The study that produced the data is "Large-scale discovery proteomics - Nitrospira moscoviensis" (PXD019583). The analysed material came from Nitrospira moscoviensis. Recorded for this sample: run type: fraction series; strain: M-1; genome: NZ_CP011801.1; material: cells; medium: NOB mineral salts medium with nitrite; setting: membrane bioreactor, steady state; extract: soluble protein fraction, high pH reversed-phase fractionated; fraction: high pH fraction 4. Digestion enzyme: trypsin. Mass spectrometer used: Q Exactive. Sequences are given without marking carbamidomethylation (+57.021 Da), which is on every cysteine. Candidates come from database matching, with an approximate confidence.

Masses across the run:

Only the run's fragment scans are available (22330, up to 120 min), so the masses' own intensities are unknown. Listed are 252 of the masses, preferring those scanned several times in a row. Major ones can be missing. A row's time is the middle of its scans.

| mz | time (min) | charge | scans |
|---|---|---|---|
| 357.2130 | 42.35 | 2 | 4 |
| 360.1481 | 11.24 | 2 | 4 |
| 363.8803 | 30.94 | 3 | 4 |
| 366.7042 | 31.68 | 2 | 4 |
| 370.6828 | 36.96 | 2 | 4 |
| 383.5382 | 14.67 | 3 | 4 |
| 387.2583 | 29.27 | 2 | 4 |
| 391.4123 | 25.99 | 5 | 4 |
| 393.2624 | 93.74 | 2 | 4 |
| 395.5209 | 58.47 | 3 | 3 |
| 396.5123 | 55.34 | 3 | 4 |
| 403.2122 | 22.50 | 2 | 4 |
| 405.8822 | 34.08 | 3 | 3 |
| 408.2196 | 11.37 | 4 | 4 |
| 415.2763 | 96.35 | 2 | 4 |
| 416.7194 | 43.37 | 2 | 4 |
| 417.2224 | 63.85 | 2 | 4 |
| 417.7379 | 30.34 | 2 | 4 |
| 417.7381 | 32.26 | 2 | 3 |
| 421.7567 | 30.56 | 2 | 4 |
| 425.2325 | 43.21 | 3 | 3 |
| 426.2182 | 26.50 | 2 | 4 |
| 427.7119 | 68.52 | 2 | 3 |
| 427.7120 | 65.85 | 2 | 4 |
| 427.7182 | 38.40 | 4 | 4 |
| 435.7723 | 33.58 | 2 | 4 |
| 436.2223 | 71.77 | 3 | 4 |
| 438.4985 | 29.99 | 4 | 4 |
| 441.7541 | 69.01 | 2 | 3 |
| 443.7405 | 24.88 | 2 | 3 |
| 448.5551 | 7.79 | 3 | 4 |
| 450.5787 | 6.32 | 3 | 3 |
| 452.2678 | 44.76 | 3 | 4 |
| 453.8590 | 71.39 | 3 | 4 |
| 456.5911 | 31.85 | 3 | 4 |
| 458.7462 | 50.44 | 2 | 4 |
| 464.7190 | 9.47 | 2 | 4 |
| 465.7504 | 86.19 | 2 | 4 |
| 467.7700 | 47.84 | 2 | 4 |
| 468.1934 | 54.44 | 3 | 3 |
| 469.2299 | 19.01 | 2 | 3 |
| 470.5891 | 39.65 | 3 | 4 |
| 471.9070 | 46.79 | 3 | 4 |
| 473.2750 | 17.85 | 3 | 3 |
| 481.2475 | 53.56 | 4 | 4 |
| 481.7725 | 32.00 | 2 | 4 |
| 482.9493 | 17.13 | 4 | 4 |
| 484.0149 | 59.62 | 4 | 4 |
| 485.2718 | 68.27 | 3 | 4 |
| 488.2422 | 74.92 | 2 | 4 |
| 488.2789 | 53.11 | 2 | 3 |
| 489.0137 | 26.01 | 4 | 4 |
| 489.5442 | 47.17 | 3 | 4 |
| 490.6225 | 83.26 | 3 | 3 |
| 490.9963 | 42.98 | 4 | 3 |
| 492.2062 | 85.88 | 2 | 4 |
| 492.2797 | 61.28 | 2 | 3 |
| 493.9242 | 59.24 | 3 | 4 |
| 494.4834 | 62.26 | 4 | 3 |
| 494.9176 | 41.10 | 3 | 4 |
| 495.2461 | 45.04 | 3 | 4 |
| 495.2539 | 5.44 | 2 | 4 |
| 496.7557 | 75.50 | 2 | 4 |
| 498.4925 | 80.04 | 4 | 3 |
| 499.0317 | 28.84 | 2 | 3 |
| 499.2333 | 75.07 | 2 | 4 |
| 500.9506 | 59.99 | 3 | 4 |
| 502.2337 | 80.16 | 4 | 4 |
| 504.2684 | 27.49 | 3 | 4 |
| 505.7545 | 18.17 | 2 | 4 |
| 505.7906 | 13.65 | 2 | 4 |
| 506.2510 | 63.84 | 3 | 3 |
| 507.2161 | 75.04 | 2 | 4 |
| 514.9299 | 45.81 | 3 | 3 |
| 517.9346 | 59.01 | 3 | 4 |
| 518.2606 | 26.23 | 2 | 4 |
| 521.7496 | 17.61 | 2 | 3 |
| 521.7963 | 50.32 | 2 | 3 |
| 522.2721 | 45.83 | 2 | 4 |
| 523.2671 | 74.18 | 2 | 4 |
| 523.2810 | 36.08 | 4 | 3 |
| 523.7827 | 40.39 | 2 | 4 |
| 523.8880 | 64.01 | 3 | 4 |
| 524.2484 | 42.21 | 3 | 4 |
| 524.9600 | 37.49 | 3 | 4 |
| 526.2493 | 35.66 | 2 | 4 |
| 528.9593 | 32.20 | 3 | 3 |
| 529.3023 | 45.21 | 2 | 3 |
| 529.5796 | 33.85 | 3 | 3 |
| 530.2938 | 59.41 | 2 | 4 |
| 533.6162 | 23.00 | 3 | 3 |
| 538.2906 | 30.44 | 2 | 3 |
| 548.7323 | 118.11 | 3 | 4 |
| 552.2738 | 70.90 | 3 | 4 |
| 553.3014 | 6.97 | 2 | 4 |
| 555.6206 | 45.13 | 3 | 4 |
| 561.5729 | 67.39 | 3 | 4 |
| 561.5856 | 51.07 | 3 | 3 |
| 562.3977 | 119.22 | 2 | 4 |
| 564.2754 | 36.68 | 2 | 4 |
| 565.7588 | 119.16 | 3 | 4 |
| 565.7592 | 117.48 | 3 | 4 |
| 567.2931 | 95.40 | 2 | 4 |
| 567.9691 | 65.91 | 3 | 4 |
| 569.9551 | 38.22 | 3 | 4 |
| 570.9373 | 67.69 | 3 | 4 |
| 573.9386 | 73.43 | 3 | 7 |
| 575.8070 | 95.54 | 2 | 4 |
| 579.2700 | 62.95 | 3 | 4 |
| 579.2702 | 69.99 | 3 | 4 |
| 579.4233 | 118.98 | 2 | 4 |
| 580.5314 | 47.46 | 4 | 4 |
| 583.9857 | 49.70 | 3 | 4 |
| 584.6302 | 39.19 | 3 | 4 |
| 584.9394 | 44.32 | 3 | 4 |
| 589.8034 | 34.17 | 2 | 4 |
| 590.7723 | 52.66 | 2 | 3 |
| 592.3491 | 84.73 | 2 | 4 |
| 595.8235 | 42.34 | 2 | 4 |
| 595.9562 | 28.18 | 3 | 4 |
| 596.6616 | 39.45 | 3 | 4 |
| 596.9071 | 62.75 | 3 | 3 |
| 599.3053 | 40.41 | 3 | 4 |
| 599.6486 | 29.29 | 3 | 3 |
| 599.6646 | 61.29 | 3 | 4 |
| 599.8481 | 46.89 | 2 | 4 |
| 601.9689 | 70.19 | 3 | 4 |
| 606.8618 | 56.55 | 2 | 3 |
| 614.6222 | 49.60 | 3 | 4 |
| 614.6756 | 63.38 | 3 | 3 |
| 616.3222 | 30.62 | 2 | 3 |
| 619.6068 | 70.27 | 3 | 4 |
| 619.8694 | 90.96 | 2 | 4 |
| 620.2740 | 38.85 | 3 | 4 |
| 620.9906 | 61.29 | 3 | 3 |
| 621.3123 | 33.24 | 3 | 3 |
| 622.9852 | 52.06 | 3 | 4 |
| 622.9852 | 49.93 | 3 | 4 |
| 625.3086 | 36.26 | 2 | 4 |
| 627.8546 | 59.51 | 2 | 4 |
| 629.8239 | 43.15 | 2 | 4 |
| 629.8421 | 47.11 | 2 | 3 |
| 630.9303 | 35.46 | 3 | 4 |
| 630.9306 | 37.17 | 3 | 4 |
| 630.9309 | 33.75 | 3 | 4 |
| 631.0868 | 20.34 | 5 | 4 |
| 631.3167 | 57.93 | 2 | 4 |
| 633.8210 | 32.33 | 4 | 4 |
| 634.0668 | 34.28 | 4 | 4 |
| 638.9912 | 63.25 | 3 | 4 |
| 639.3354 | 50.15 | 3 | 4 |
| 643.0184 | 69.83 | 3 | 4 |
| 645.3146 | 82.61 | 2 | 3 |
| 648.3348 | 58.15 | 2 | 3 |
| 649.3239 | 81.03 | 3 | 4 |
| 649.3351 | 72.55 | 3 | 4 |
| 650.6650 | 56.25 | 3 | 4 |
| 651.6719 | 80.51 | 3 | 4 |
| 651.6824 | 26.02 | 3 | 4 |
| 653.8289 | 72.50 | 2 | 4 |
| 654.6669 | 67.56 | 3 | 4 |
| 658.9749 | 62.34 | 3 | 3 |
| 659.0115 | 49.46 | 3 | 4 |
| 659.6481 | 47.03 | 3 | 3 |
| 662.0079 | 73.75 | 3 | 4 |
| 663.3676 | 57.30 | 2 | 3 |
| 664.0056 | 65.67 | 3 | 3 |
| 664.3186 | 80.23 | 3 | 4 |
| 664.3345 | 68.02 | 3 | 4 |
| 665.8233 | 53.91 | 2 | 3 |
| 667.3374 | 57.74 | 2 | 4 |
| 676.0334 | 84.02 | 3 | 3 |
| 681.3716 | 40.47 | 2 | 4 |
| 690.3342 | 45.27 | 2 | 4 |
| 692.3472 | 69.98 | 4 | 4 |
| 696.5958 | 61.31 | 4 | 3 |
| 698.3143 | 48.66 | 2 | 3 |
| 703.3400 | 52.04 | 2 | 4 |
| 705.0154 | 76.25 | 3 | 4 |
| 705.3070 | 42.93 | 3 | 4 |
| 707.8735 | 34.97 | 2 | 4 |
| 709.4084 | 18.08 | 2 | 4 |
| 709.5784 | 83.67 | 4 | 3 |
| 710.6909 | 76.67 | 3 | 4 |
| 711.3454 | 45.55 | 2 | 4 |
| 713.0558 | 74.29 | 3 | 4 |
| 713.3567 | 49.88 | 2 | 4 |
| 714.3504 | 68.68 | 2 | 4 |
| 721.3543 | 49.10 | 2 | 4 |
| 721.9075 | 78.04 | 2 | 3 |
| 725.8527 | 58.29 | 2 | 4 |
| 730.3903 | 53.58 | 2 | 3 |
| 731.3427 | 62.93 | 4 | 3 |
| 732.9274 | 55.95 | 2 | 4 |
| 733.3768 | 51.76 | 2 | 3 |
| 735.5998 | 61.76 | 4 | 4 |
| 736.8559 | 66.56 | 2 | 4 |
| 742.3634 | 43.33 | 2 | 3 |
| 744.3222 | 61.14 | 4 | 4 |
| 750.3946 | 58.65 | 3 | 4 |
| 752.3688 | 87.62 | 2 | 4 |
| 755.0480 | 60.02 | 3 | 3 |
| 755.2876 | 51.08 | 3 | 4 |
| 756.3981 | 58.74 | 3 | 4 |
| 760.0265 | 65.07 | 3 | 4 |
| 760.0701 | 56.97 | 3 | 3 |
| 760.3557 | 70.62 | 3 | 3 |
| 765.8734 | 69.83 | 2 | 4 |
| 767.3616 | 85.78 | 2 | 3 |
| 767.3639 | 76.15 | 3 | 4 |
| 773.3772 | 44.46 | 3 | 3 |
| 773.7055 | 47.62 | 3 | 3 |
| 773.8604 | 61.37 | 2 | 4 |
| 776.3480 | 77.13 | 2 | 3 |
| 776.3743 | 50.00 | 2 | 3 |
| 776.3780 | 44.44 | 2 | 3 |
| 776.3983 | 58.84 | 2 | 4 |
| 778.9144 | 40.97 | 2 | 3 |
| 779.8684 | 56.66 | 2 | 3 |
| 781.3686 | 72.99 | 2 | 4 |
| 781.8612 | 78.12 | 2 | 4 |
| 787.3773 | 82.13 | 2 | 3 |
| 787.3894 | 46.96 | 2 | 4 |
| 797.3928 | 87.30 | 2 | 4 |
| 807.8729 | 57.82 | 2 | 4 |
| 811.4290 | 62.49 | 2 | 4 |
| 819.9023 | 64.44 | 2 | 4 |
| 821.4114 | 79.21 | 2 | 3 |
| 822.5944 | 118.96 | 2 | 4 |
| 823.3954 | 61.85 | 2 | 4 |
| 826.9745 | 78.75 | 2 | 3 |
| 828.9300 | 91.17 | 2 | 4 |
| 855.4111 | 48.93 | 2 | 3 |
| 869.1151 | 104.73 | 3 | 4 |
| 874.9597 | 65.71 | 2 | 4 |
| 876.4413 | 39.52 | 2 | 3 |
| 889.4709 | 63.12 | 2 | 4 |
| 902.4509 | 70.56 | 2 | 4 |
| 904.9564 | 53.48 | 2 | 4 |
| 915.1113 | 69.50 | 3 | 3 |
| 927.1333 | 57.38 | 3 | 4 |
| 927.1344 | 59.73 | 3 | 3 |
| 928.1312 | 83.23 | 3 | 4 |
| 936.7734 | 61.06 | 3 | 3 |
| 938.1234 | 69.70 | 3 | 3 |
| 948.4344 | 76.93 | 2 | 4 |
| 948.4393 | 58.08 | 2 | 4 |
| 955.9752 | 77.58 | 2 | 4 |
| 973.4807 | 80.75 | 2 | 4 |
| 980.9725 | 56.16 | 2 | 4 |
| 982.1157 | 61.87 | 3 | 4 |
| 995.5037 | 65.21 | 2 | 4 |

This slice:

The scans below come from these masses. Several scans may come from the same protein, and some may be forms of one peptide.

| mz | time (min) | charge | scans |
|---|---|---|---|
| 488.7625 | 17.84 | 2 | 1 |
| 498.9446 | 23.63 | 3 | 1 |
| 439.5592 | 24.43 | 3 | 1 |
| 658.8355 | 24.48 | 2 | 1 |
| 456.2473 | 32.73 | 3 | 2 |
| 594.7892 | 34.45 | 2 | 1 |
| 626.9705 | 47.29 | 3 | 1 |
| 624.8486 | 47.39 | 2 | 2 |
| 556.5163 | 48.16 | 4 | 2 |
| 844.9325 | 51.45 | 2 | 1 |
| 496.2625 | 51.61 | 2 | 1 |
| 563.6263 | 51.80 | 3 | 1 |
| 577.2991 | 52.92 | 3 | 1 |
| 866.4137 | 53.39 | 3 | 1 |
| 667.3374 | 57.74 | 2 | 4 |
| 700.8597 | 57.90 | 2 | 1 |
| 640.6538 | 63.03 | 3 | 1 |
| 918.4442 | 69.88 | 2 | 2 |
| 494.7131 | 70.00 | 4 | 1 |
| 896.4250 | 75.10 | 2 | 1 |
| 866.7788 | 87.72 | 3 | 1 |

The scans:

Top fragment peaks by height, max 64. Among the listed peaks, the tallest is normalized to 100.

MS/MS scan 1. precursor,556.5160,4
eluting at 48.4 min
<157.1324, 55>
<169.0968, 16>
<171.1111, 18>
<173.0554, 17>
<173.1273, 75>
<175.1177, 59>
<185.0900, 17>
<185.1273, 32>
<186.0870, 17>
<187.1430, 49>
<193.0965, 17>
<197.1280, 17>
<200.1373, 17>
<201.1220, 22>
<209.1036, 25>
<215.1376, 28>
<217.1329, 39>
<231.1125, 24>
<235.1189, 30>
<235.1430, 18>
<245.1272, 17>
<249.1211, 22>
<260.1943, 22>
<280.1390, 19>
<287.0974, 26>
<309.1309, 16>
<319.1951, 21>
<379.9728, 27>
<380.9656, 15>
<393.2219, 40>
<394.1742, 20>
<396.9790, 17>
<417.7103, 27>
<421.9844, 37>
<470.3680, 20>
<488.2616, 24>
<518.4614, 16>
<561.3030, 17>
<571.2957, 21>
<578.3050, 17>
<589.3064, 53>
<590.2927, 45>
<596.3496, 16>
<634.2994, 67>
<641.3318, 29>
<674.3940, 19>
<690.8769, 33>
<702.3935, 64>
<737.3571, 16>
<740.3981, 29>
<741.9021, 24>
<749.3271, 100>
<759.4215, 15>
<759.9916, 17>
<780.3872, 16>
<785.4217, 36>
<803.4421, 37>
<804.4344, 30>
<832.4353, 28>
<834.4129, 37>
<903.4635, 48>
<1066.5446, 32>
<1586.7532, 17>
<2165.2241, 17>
Ions assigned: 175.12 y1, 245.13 y3++, 832.44 y6, 1066.54 y8, 209.10 b2, 280.14 b3, 393.22 b4, 578.31 b6, 780.39 b8-H2O, 1586.75 b16-H2O
First choice: HAALQGYGGGDEPHTIEQWR at M+1 [favoured]; or GNHVGDGQGVGDNIYVITHDR [outside chance]
More than one sequence is compatible with the scan.

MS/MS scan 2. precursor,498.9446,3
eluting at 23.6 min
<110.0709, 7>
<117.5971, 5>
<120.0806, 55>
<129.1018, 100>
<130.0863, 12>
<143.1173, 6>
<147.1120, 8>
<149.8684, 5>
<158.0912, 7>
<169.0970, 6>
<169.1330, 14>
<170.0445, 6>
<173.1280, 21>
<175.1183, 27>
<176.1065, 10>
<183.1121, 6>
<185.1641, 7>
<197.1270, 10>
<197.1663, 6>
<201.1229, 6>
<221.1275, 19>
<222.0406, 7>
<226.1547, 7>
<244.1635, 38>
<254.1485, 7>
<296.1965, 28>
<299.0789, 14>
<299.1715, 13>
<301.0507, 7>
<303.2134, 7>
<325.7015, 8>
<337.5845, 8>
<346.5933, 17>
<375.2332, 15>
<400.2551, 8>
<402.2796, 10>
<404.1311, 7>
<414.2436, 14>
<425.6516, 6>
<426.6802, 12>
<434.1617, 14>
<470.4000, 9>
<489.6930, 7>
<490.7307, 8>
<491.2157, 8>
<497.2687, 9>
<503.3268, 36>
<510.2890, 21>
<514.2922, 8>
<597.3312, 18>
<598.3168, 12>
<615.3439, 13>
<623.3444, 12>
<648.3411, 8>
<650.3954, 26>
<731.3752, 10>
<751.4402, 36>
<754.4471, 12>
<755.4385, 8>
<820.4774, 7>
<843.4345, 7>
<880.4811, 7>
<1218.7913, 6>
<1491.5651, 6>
Ions assigned: 147.11 y1, 303.21 y2, 402.28 y3, 503.33 y4, 650.40 y5, 325.70 y5++, 751.44 y6, 880.48 y7, 400.26 b4, 514.29 b5, 615.34 b6, 129.10 y1-H2O, 130.09 y1-NH3, 169.10 b2-NH3, 497.27 b5-NH3, 597.33 b6-H2O, 598.32 b6-NH3, 299.17 b6-H2O++, 120.08 F immonium
First choice: KGTLNTETFTVRK [secure]

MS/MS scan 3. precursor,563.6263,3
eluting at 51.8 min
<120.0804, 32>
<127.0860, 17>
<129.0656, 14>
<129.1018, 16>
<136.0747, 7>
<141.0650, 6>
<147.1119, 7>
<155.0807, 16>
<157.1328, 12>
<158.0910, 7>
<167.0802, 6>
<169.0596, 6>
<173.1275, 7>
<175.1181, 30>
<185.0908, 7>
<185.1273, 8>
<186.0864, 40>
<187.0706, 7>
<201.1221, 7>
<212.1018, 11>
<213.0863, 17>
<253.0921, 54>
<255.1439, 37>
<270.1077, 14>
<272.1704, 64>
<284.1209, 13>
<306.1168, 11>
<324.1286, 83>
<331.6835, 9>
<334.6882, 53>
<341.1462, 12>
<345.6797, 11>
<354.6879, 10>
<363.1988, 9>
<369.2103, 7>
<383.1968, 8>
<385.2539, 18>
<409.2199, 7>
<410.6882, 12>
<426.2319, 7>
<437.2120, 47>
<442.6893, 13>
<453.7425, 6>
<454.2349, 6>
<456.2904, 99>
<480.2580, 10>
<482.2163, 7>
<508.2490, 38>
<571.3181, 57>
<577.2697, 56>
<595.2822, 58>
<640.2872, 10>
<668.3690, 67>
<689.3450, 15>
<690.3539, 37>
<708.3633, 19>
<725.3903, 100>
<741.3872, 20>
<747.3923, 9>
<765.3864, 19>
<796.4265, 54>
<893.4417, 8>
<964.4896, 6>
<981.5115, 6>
Ions assigned: 175.12 y1, 272.17 y2, 385.25 y3, 456.29 y4, 571.32 y5, 668.37 y6, 334.69 y6++, 725.39 y7, 363.20 y7++, 796.43 y8, 981.51 y10, 253.09 b2, 324.13 b3, 437.21 b4, 508.25 b5, 595.28 b6, 708.36 b7, 354.69 b7++, 765.39 b8, 383.20 b8++, 893.44 b9, 158.09 y1-NH3, 255.14 y2-NH3, 453.74 y9-H2O++, 454.23 y9-NH3++, 306.12 b3-H2O, 577.27 b6-H2O, 690.35 b7-H2O, 345.68 b7-H2O++, 409.22 a4, 480.26 a5, 127.09 GP-CO internal, 129.07 AG internal, 155.08 GP internal, 157.13 AI-CO internal, 173.13 SL-CO internal, 185.09 PD-CO internal, 185.13 AI internal, 186.09 GQ internal, 187.07 DA internal, 201.12 SL internal, 213.09 PD internal, 270.11 GPD internal, 284.12 PDA internal, 341.15 AGPD internal
First choice: DHAIASLGQAGPDAIPR [secure]

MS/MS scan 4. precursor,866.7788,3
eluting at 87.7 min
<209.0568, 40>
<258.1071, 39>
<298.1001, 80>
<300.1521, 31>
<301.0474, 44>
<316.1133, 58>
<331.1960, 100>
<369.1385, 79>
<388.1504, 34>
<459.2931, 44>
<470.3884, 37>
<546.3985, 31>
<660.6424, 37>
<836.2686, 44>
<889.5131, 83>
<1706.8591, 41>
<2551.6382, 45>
Ions assigned: 331.20 y3, 459.29 y4, 889.51 y8, 316.11 b3, 298.10 b3-H2O, 369.14 b4-H2O, 258.11 EQ internal
First choice: EADALAAAADPLTEQLEPFSVKPSK [uncertain]

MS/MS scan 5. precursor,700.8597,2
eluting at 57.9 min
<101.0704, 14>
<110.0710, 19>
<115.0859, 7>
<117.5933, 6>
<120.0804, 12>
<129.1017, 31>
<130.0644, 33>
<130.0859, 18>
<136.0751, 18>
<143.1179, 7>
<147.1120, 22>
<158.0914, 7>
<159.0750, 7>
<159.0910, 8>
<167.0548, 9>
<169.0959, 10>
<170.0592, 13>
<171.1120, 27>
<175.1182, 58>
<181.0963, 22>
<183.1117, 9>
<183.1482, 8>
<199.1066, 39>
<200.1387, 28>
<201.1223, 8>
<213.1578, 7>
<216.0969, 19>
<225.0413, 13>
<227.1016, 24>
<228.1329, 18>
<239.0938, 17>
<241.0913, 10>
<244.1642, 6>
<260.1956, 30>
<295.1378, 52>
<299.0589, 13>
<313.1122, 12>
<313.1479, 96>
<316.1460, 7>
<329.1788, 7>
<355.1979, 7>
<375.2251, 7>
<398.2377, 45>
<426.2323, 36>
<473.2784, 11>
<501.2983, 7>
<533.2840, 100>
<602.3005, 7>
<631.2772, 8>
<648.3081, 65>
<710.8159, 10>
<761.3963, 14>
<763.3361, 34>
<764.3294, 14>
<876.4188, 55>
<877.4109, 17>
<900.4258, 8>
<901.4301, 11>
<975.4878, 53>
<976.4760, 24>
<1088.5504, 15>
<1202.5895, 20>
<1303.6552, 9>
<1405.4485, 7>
Ions assigned: 175.12 y1, 533.28 y4, 648.31 y5, 763.34 y6, 876.42 y7, 975.49 y8, 1303.66 y11, 199.11 b2, 313.15 b3, 426.23 b4, 158.09 y1-NH3, 631.28 y5-NH3, 181.10 b2-H2O, 295.14 b3-H2O, 171.11 a2, 398.24 a4, 200.14 NI-CO internal, 213.16 IV internal, 216.10 TN internal, 228.13 NI internal, 329.18 TNI internal
First choice: PTNIVIDN[Deamidated]NLMR [probable]

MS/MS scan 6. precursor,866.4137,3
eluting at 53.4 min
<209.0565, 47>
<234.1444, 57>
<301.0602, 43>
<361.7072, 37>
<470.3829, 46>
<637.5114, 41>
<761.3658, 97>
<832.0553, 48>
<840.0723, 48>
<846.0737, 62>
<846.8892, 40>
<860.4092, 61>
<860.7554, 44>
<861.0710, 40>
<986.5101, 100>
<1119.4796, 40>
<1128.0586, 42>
Ions assigned: nothing assigned
First choice: unassigned

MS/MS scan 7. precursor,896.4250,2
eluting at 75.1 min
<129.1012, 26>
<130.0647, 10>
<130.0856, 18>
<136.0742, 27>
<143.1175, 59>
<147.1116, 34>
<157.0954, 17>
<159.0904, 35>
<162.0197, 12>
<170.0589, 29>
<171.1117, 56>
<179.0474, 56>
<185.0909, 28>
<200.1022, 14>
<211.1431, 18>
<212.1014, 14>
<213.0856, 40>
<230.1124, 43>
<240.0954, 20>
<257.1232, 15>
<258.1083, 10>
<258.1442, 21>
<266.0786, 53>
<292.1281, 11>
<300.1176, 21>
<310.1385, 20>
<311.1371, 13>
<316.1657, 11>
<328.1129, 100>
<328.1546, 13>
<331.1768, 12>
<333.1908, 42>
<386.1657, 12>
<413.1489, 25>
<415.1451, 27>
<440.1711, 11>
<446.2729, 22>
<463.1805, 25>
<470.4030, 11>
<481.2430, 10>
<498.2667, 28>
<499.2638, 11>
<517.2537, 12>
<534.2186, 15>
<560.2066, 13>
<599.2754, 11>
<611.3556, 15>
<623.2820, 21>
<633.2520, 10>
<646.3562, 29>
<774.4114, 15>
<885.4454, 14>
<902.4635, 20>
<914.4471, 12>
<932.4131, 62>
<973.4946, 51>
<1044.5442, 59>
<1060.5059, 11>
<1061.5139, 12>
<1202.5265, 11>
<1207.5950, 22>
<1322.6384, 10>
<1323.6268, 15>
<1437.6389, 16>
Ions assigned: 147.11 y1, 333.19 y2, 446.27 y3, 646.36 y5, 774.41 y6, 902.46 y7, 973.49 y8, 1044.54 y9, 1207.60 y10, 1322.64 y11, 1437.64 y12, 171.11 b2, 258.14 b3, 129.10 y1-H2O, 130.09 y1-NH3, 316.17 y2-NH3, 885.45 y7-NH3, 143.12 a2, 300.12 SPD internal, 328.11 PDD internal, 415.15 SPDD internal, 633.25 PDDYAA internal, 136.07 Y immonium, 159.09 W immonium
First choice: GLSPDDYAAQQAELWK [secure]

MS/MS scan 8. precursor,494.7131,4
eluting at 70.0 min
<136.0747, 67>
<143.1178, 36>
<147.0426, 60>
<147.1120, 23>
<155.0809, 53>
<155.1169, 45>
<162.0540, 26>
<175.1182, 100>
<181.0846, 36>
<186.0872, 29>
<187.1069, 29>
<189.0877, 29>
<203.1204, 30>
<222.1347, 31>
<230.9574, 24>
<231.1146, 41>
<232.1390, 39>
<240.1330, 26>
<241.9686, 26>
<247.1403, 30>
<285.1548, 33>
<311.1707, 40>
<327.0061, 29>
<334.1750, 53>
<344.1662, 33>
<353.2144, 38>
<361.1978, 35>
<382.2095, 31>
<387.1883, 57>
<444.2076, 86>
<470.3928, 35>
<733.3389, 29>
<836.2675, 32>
Ions assigned: nothing assigned
First choice: no peptide assigned

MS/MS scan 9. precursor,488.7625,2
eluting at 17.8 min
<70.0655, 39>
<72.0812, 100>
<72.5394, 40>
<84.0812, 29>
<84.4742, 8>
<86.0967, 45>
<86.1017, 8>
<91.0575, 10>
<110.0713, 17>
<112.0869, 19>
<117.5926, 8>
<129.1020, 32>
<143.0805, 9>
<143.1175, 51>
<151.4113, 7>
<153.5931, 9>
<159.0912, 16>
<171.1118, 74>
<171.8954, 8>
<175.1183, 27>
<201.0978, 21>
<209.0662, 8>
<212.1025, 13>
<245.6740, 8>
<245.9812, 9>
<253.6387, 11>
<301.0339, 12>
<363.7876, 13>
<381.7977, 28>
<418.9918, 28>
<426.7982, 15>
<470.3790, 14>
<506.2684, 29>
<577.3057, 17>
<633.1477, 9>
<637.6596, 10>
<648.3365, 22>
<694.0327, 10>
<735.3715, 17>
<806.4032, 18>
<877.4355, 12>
Ions assigned: 175.12 y1, 506.27 y4, 577.31 y5, 648.34 y6, 735.37 y7, 806.40 y8, 877.44 y9, 171.11 b2, 143.12 a2, 143.08 AA internal, 70.07 P immonium, 72.08 V immonium, 112.09 R-NH3 immonium
First choice: VAASAAPAYR [secure]

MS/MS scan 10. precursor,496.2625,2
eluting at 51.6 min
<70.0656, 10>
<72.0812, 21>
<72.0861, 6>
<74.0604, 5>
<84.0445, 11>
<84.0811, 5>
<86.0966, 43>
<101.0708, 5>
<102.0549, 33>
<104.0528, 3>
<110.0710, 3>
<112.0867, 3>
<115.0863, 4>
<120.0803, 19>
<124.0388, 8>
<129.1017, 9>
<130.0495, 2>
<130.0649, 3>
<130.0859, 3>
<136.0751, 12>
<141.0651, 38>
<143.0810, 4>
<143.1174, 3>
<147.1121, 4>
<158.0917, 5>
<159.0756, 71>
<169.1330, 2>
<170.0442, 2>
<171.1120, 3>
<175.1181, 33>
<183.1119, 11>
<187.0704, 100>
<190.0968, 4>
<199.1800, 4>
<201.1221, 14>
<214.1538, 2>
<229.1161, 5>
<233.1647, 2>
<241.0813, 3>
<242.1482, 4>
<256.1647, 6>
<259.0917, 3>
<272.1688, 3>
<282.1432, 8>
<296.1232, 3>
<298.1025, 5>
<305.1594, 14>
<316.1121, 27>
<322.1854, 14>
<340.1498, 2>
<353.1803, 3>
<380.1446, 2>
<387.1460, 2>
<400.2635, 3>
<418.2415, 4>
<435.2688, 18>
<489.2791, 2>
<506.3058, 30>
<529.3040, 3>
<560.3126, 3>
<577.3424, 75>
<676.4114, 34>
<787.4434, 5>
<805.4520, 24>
Ions assigned: 175.12 y1, 322.19 y2, 435.27 y3, 506.31 y4, 577.34 y5, 676.41 y6, 805.45 y7, 187.07 b2, 316.11 b3, 158.09 y1-NH3, 305.16 y2-NH3, 418.24 y3-NH3, 489.28 y4-NH3, 560.31 y5-NH3, 787.44 y7-H2O, 298.10 b3-H2O, 159.08 a2, 115.09 AA-CO internal, 143.08 AA internal, 143.12 VA-CO internal, 171.11 VA internal, 201.12 EV-CO internal, 229.12 EV internal, 241.08 EE-H2O internal, 242.15 VAA internal, 256.16 AAL internal, 259.09 EE internal, 72.08 V immonium, 84.04 E-H2O immonium, 86.10 L/I immonium, 102.05 E immonium, 112.09 R-NH3 immonium, 120.08 F immonium
First choice: GEEVAALFR [secure]

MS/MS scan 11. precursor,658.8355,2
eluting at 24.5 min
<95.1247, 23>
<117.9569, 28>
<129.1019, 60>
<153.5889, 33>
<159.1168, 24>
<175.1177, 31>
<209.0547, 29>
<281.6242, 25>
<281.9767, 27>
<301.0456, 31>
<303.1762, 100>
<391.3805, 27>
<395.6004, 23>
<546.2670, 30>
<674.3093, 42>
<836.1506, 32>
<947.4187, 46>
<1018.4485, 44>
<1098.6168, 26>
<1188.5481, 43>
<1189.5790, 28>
Ions assigned: 175.12 y1, 303.18 y3, 546.27 y5, 674.31 y6, 947.42 y8, 1018.45 y9, 1188.55 y11
First choice: KGLASWQQDGAR [probable]

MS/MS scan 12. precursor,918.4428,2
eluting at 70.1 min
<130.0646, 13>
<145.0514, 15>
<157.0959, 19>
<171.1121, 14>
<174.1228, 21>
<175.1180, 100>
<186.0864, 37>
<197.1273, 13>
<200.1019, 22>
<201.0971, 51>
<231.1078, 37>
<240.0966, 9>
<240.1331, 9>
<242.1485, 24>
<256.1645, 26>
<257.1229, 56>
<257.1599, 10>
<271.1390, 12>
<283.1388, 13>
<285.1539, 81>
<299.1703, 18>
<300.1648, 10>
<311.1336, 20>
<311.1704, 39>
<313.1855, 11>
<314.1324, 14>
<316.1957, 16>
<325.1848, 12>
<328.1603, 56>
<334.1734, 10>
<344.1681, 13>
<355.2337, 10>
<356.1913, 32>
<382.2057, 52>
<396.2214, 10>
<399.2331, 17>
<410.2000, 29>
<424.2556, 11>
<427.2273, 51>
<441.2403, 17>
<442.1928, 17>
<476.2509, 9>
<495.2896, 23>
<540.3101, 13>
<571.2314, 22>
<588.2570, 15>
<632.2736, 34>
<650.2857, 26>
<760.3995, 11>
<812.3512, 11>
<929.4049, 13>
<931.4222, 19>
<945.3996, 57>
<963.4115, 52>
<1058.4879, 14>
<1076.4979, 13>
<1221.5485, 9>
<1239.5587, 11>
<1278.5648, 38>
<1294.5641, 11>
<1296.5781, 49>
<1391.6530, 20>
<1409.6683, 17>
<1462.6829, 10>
Ions assigned: 175.12 y1, 1409.67 y10, 242.15 b2, 313.19 b3, 427.23 b5, 1076.50 y8-NH3, 1391.65 y10-H2O, 410.20 b5-NH3, 399.23 a5
First choice: QLAGGRCEVENQYRR [probable]

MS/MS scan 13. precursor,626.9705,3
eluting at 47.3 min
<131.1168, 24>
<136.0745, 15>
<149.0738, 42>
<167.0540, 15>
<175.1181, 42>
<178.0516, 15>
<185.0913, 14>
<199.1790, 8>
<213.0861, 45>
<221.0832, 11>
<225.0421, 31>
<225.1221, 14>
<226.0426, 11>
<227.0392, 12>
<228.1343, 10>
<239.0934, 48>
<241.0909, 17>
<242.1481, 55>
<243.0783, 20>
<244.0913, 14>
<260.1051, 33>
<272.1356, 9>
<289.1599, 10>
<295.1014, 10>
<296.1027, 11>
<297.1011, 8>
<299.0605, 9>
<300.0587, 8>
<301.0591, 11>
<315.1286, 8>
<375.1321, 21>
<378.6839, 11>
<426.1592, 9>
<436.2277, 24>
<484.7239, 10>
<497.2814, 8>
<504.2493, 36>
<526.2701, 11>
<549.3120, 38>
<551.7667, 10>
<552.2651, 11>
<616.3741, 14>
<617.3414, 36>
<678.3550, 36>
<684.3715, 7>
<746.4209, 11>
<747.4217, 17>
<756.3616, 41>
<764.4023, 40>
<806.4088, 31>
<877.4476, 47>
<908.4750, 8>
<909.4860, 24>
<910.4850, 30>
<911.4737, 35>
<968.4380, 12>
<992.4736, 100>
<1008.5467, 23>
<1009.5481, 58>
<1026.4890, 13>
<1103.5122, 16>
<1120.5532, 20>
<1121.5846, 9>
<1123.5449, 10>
Ions assigned: 175.12 y1, 504.25 y4, 764.40 y6, 911.47 y7, 1026.49 y8, 1123.54 y9, 756.36 b7, 378.68 b7++, 968.44 b9, 484.72 b9++, 526.27 b5-H2O
First choice: RKDGSPDPDFFLNQSR [probable]
Probable co-eluting peptide: MQDAQELFNR (2+), giving 260.11 b2, 289.16 y2, 375.13 b3, 436.23 y3, 549.31 y4, 678.36 y5, 806.41 y6, 877.45 y7, 992.47 y8

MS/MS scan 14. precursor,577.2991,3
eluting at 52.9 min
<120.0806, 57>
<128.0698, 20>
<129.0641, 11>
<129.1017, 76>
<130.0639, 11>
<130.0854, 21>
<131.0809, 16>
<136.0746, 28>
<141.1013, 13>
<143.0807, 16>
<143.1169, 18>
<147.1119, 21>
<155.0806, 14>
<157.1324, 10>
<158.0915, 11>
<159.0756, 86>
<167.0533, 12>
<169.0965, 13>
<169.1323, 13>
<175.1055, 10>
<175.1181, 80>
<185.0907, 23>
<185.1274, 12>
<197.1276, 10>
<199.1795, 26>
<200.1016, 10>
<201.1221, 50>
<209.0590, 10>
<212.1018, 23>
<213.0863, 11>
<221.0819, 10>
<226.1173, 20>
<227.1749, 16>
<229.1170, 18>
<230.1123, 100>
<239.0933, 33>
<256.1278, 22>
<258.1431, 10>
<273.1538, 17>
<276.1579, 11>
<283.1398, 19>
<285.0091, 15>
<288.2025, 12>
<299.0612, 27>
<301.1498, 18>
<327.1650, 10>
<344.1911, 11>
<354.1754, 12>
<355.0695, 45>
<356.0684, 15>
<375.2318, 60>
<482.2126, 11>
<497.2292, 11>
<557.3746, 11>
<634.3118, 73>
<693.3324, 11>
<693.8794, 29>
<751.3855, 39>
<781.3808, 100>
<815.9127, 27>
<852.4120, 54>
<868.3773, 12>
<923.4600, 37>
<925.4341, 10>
Ions assigned: 175.12 y1, 288.20 y2, 693.88 y12++, 751.39 y13++, 815.91 y14++, 229.12 b2, 158.09 y1-NH3, 201.12 a2
First choice: VEDLERPQLSSGMLR [probable]

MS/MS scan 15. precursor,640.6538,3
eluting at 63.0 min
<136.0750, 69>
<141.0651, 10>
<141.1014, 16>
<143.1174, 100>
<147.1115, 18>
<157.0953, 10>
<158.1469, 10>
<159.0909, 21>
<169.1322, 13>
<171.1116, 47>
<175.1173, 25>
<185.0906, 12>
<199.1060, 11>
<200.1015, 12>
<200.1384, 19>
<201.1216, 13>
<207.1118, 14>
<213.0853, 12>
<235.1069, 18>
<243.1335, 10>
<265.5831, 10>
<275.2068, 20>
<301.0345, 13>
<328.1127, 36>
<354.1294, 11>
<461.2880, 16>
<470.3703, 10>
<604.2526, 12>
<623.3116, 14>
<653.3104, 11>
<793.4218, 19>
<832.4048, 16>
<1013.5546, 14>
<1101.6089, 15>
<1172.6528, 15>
Against scan 7, the neutral mass is about 128.10 Da heavier. The peaks in common include that scan's b2 and y1. Shifted by that mass: that scan's y2 to 461.29 (y3 here), y8 to 1101.61 (y9 here), y9 to 1172.65 (y10 here).
Ions assigned: 147.11 y1, 275.21 y2, 461.29 y3, 1101.61 y9, 1172.65 y10, 171.11 b2, 1013.55 y8-NH3, 143.12 a2, 157.10 SP-CO internal, 185.09 SP internal, 200.10 AQ internal, 201.12 LS internal, 207.11 YA-CO internal, 213.09 PD internal, 235.11 YA internal, 243.13 EL internal, 328.11 PDD internal, 136.08 Y immonium, 159.09 W immonium
First choice: GLSPDDYAAQQAELWKK [probable]

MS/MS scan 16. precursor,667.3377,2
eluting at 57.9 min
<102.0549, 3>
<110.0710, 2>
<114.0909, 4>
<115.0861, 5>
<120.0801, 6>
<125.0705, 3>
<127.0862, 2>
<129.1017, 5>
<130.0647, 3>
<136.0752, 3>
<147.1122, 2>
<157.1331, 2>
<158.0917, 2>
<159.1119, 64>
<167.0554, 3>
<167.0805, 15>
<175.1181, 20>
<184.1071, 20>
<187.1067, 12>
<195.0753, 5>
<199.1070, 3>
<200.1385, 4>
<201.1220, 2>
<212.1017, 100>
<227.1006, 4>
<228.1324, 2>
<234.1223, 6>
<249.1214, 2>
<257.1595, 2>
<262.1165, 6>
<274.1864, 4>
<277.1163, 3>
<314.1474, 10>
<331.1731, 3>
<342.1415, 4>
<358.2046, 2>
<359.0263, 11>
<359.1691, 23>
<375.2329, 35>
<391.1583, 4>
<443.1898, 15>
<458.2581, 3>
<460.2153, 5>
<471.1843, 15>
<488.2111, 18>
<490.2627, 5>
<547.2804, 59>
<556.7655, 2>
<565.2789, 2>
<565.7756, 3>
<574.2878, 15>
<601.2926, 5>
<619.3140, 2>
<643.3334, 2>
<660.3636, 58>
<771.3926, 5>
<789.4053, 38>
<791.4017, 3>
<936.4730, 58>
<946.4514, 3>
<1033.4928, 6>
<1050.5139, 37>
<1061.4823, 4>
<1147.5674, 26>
Ions assigned: 175.12 y1, 274.19 y2, 375.23 y3, 490.26 y4, 547.28 y5, 660.36 y6, 789.41 y7, 936.47 y8, 1050.51 y9, 1147.57 y10, 574.29 y10++, 187.11 b2, 158.09 y1-NH3, 257.16 y2-NH3, 358.20 y3-NH3, 643.33 y6-NH3, 771.39 y7-H2O, 1033.49 y9-NH3, 565.28 y10-H2O++, 565.78 y10-NH3++, 159.11 a2, 184.11 PN-CO internal, 201.12 TV internal, 212.10 PN internal, 234.12 NF-CO internal, 249.12 FE-CO internal, 262.12 NF internal, 277.12 FE internal, 359.17 PNF internal, 391.16 NFE internal, 488.21 PNFE internal, 601.29 PNFEI internal, 102.05 E immonium, 120.08 F immonium
First choice: SVPNFEIGDTVR [secure]

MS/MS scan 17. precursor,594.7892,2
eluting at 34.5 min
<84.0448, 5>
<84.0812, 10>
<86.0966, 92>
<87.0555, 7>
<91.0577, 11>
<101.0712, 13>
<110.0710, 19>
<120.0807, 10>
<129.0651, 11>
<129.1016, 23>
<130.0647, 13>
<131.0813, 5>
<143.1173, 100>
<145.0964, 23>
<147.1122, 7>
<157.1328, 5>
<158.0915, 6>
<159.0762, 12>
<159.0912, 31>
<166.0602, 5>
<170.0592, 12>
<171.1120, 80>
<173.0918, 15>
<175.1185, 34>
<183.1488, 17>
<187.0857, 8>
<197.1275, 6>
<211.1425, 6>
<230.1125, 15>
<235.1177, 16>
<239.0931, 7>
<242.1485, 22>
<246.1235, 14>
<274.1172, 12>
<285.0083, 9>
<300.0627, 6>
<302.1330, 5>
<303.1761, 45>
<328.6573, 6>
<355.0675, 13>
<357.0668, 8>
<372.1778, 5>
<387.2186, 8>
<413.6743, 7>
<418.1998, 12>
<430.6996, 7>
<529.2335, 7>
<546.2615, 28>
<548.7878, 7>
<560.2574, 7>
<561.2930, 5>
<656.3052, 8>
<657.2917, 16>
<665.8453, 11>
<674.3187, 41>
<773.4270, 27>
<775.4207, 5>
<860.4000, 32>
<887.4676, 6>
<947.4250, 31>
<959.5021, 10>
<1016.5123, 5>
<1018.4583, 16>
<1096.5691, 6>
Relative to scan 11, the neutral mass is about 128.09 Da lighter. Recurring here: scan 11's y1, y3, y5, y6, y8 and y9.
Ions assigned: 175.12 y1, 303.18 y3, 418.20 y4, 546.26 y5, 674.32 y6, 860.40 y7, 430.70 y7++, 947.43 y8, 1018.46 y9, 171.11 b2, 242.15 b3, 158.09 y1-NH3, 529.23 y5-NH3, 656.31 y6-H2O, 657.29 y6-NH3, 328.66 y6-H2O++, 143.12 a2, 129.07 GA internal, 131.08 AS-CO internal, 159.08 AS internal, 246.12 SW-CO internal, 274.12 SW internal, 84.04 Q-NH3 immonium, 86.10 L/I immonium, 101.07 Q immonium, 159.09 W immonium
First choice: GLASWQQDGAR [secure]

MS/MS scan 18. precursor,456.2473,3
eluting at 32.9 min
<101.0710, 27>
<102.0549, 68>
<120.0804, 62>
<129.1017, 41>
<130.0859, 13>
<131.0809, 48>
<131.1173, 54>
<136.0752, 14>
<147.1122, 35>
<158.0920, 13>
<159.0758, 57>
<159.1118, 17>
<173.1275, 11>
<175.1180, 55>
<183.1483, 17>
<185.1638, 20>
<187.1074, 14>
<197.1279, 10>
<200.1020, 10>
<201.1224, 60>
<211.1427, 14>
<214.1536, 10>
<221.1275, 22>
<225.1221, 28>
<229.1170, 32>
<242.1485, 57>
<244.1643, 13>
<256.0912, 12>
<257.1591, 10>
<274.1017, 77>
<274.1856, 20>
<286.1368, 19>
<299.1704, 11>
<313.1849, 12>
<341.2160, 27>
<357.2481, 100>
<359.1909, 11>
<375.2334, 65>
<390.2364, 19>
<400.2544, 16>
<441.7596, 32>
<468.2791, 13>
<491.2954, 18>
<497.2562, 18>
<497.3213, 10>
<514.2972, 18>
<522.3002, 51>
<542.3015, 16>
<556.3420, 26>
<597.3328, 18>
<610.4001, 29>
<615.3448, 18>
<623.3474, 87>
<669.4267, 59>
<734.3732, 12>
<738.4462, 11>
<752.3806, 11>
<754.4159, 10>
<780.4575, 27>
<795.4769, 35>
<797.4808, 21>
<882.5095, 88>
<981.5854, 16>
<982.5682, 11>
Against scan 2, the neutral mass is about 128.09 Da lighter. Shared peaks include that scan's b4, b5 and b6. Shifted by that mass: scan 2's y2 to 175.12 (y1 here), y3 to 274.19 (y2 here), y4 to 375.23 (y3 here), y5 to 522.30 (y4 here), y6 to 623.35 (y5 here).
Ions assigned: 175.12 y1, 274.19 y2, 375.23 y3, 522.30 y4, 623.35 y5, 400.25 b4, 514.30 b5, 615.34 b6, 158.09 y1-NH3, 257.16 y2-NH3, 734.37 y6-H2O, 597.33 b6-H2O, 299.17 b6-H2O++, 102.05 E immonium, 120.08 F immonium
First choice: KGTLNTETFTVR [secure]
Probable co-eluting peptide: TGDIVSGQIRPPK (3+), giving 147.11 y1, 159.08 b2, 244.16 y2, 274.10 b3, 341.22 y3, 610.40 y5, 795.48 y7, 882.51 y8

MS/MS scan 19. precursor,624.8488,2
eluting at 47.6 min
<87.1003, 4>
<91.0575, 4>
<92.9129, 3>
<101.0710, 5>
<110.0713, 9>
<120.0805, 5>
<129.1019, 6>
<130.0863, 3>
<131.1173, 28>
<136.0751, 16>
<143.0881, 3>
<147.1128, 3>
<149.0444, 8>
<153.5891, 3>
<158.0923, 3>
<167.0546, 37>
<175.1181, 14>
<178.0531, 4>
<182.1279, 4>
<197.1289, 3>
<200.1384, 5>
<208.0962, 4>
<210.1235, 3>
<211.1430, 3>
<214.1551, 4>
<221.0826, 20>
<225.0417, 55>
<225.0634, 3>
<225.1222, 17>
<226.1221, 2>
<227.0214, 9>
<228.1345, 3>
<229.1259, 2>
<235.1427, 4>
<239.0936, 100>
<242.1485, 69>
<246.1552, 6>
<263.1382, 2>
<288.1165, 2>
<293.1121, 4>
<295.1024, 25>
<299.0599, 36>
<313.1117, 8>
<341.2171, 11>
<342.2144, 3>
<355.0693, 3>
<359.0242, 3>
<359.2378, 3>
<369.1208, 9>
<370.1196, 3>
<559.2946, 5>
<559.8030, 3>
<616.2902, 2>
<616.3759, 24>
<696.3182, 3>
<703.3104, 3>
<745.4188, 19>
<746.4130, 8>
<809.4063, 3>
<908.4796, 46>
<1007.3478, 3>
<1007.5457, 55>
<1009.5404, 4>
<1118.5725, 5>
Ions assigned: 175.12 y1, 246.16 y2, 359.24 y3, 616.38 y6, 745.42 y7, 908.48 y8, 1007.55 y9, 242.15 b2, 341.22 b3, 158.09 y1-NH3, 229.13 y2-NH3, 342.21 y3-NH3, 1118.57 y10-NH3, 225.12 b2-NH3, 616.29 b5-NH3, 214.16 a2, 200.14 QV-CO internal, 228.13 QV internal, 235.14 VY-CO internal, 263.14 VY internal, 288.12 EGT internal, 293.11 YE internal, 101.07 Q immonium, 136.08 Y immonium
First choice: IQVYEGTVIAR [secure]

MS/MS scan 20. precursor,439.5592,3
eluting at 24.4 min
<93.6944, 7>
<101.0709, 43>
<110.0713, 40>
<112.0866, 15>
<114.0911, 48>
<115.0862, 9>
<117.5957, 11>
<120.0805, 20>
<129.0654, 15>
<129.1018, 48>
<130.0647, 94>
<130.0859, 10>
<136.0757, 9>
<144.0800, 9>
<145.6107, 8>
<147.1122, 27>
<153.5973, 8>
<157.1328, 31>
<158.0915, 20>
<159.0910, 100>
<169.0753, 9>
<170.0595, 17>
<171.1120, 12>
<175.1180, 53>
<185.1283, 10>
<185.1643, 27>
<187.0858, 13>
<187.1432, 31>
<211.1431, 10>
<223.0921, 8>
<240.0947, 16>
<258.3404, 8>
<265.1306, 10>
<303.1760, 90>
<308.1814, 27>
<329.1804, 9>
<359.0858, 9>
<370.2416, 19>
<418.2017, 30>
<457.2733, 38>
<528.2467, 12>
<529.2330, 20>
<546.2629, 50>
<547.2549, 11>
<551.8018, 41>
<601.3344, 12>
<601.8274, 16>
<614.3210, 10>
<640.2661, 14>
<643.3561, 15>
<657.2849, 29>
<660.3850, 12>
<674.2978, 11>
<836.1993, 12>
The same neutral mass as scan 11, at another charge and at about the same time. Shared peaks include that scan's y1, y3 and y5.
Ions assigned: 175.12 y1, 303.18 y3, 418.20 y4, 546.26 y5, 370.24 b4, 457.27 b5, 643.36 b6, 158.09 y1-NH3, 528.25 y5-H2O, 529.23 y5-NH3, 657.28 y6-NH3, 329.18 GLAS internal, 101.07 Q immonium, 112.09 R-NH3 immonium, 159.09 W immonium
First choice: KGLASWQQDGAR [secure]

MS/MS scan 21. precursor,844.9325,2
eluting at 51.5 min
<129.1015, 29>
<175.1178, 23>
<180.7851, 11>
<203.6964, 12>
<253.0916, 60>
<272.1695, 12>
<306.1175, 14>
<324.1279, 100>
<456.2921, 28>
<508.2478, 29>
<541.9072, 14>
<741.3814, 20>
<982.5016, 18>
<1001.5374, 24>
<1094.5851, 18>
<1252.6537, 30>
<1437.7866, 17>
The same neutral mass as scan 3, at another charge and at about the same time. The peaks in common include that scan's b2, b3, b5, y1, y2 and y4.
Ions assigned: 175.12 y1, 272.17 y2, 456.29 y4, 1094.59 y11, 1252.65 y13, 253.09 b2, 324.13 b3, 508.25 b5, 306.12 b3-H2O
First choice: DHAIASLGQAGPDAIPR [secure]

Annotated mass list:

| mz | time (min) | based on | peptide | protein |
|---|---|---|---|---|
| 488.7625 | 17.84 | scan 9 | VAASAAPAYR | OsmC family protein (A0A0K2G7D7) |
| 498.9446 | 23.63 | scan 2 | KGTLNTETFTVRK | rplS |
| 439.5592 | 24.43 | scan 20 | KGLASWQQDGAR | ATP-binding protein (A0A0K2G8N2) |
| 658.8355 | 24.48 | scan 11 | KGLASWQQDGAR | ATP-binding protein (A0A0K2G8N2) |
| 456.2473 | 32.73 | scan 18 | KGTLNTETFTVR | rplS |
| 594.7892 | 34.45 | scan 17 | GLASWQQDGAR | ATP-binding protein (A0A0K2G8N2) |
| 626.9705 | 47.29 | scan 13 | RKDGSPDPDFFLNQSR | leuD |
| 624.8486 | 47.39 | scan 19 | IQVYEGTVIAR | rplS |
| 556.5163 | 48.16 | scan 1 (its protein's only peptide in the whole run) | HAALQGYGGGDEPHTIEQWR at M+1 (uncertain) | histidine kinase (A0A0K2GDR7), if the peptide is right (rests on one peptide) |
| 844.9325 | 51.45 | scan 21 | DHAIASLGQAGPDAIPR | HEAT repeat domain-containing protein (A0A0K2GIV2) |
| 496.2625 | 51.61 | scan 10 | GEEVAALFR | leuD |
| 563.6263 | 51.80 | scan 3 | DHAIASLGQAGPDAIPR | HEAT repeat domain-containing protein (A0A0K2GIV2) |
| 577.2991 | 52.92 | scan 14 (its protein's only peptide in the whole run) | VEDLERPQLSSGMLR | Uncharacterized protein (A0A0K2GGF5) (rests on one peptide) |
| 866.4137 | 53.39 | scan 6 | not assigned | - |
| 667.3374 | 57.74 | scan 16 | SVPNFEIGDTVR | rplS |
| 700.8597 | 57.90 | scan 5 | PTNIVIDN[Deamidated]NLMR | Antitoxin VapB11 (A0A0K2GHL0) |
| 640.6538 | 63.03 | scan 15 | GLSPDDYAAQQAELWKK | ATP-binding protein (A0A0K2G8N2) |
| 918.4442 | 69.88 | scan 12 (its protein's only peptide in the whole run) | QLAGGRCEVENQYRR | hypD (rests on one peptide) |
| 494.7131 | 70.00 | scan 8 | not assigned | - |
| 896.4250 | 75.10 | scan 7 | GLSPDDYAAQQAELWK | ATP-binding protein (A0A0K2G8N2) |
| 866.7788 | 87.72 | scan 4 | EADALAAAADPLTEQLEPFSVKPSK (uncertain) | ATP-binding protein (A0A0K2G8N2), if the peptide is right |

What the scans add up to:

- Scans 2, 16, 18 and 19: 4 peptides of Large ribosomal subunit protein bL19 (rplS, A0A0K2GG95). These scans cover residues 15-26 and 39-62 of its 134 residues.
- Scans 7, 11, 15, 17 and 20: 4 peptides of ATP-binding protein (NITMOv2_0506, A0A0K2G8N2). These scans cover residues 120-147 of its 832 residues. Scan 4 may belong here too.
- Scans 10 and 13: 2 peptides of 3-isopropylmalate dehydratase small subunit (leuD, A0A0K2GJQ3). These scans cover residues 49-64 and 123-131 of its 205 residues.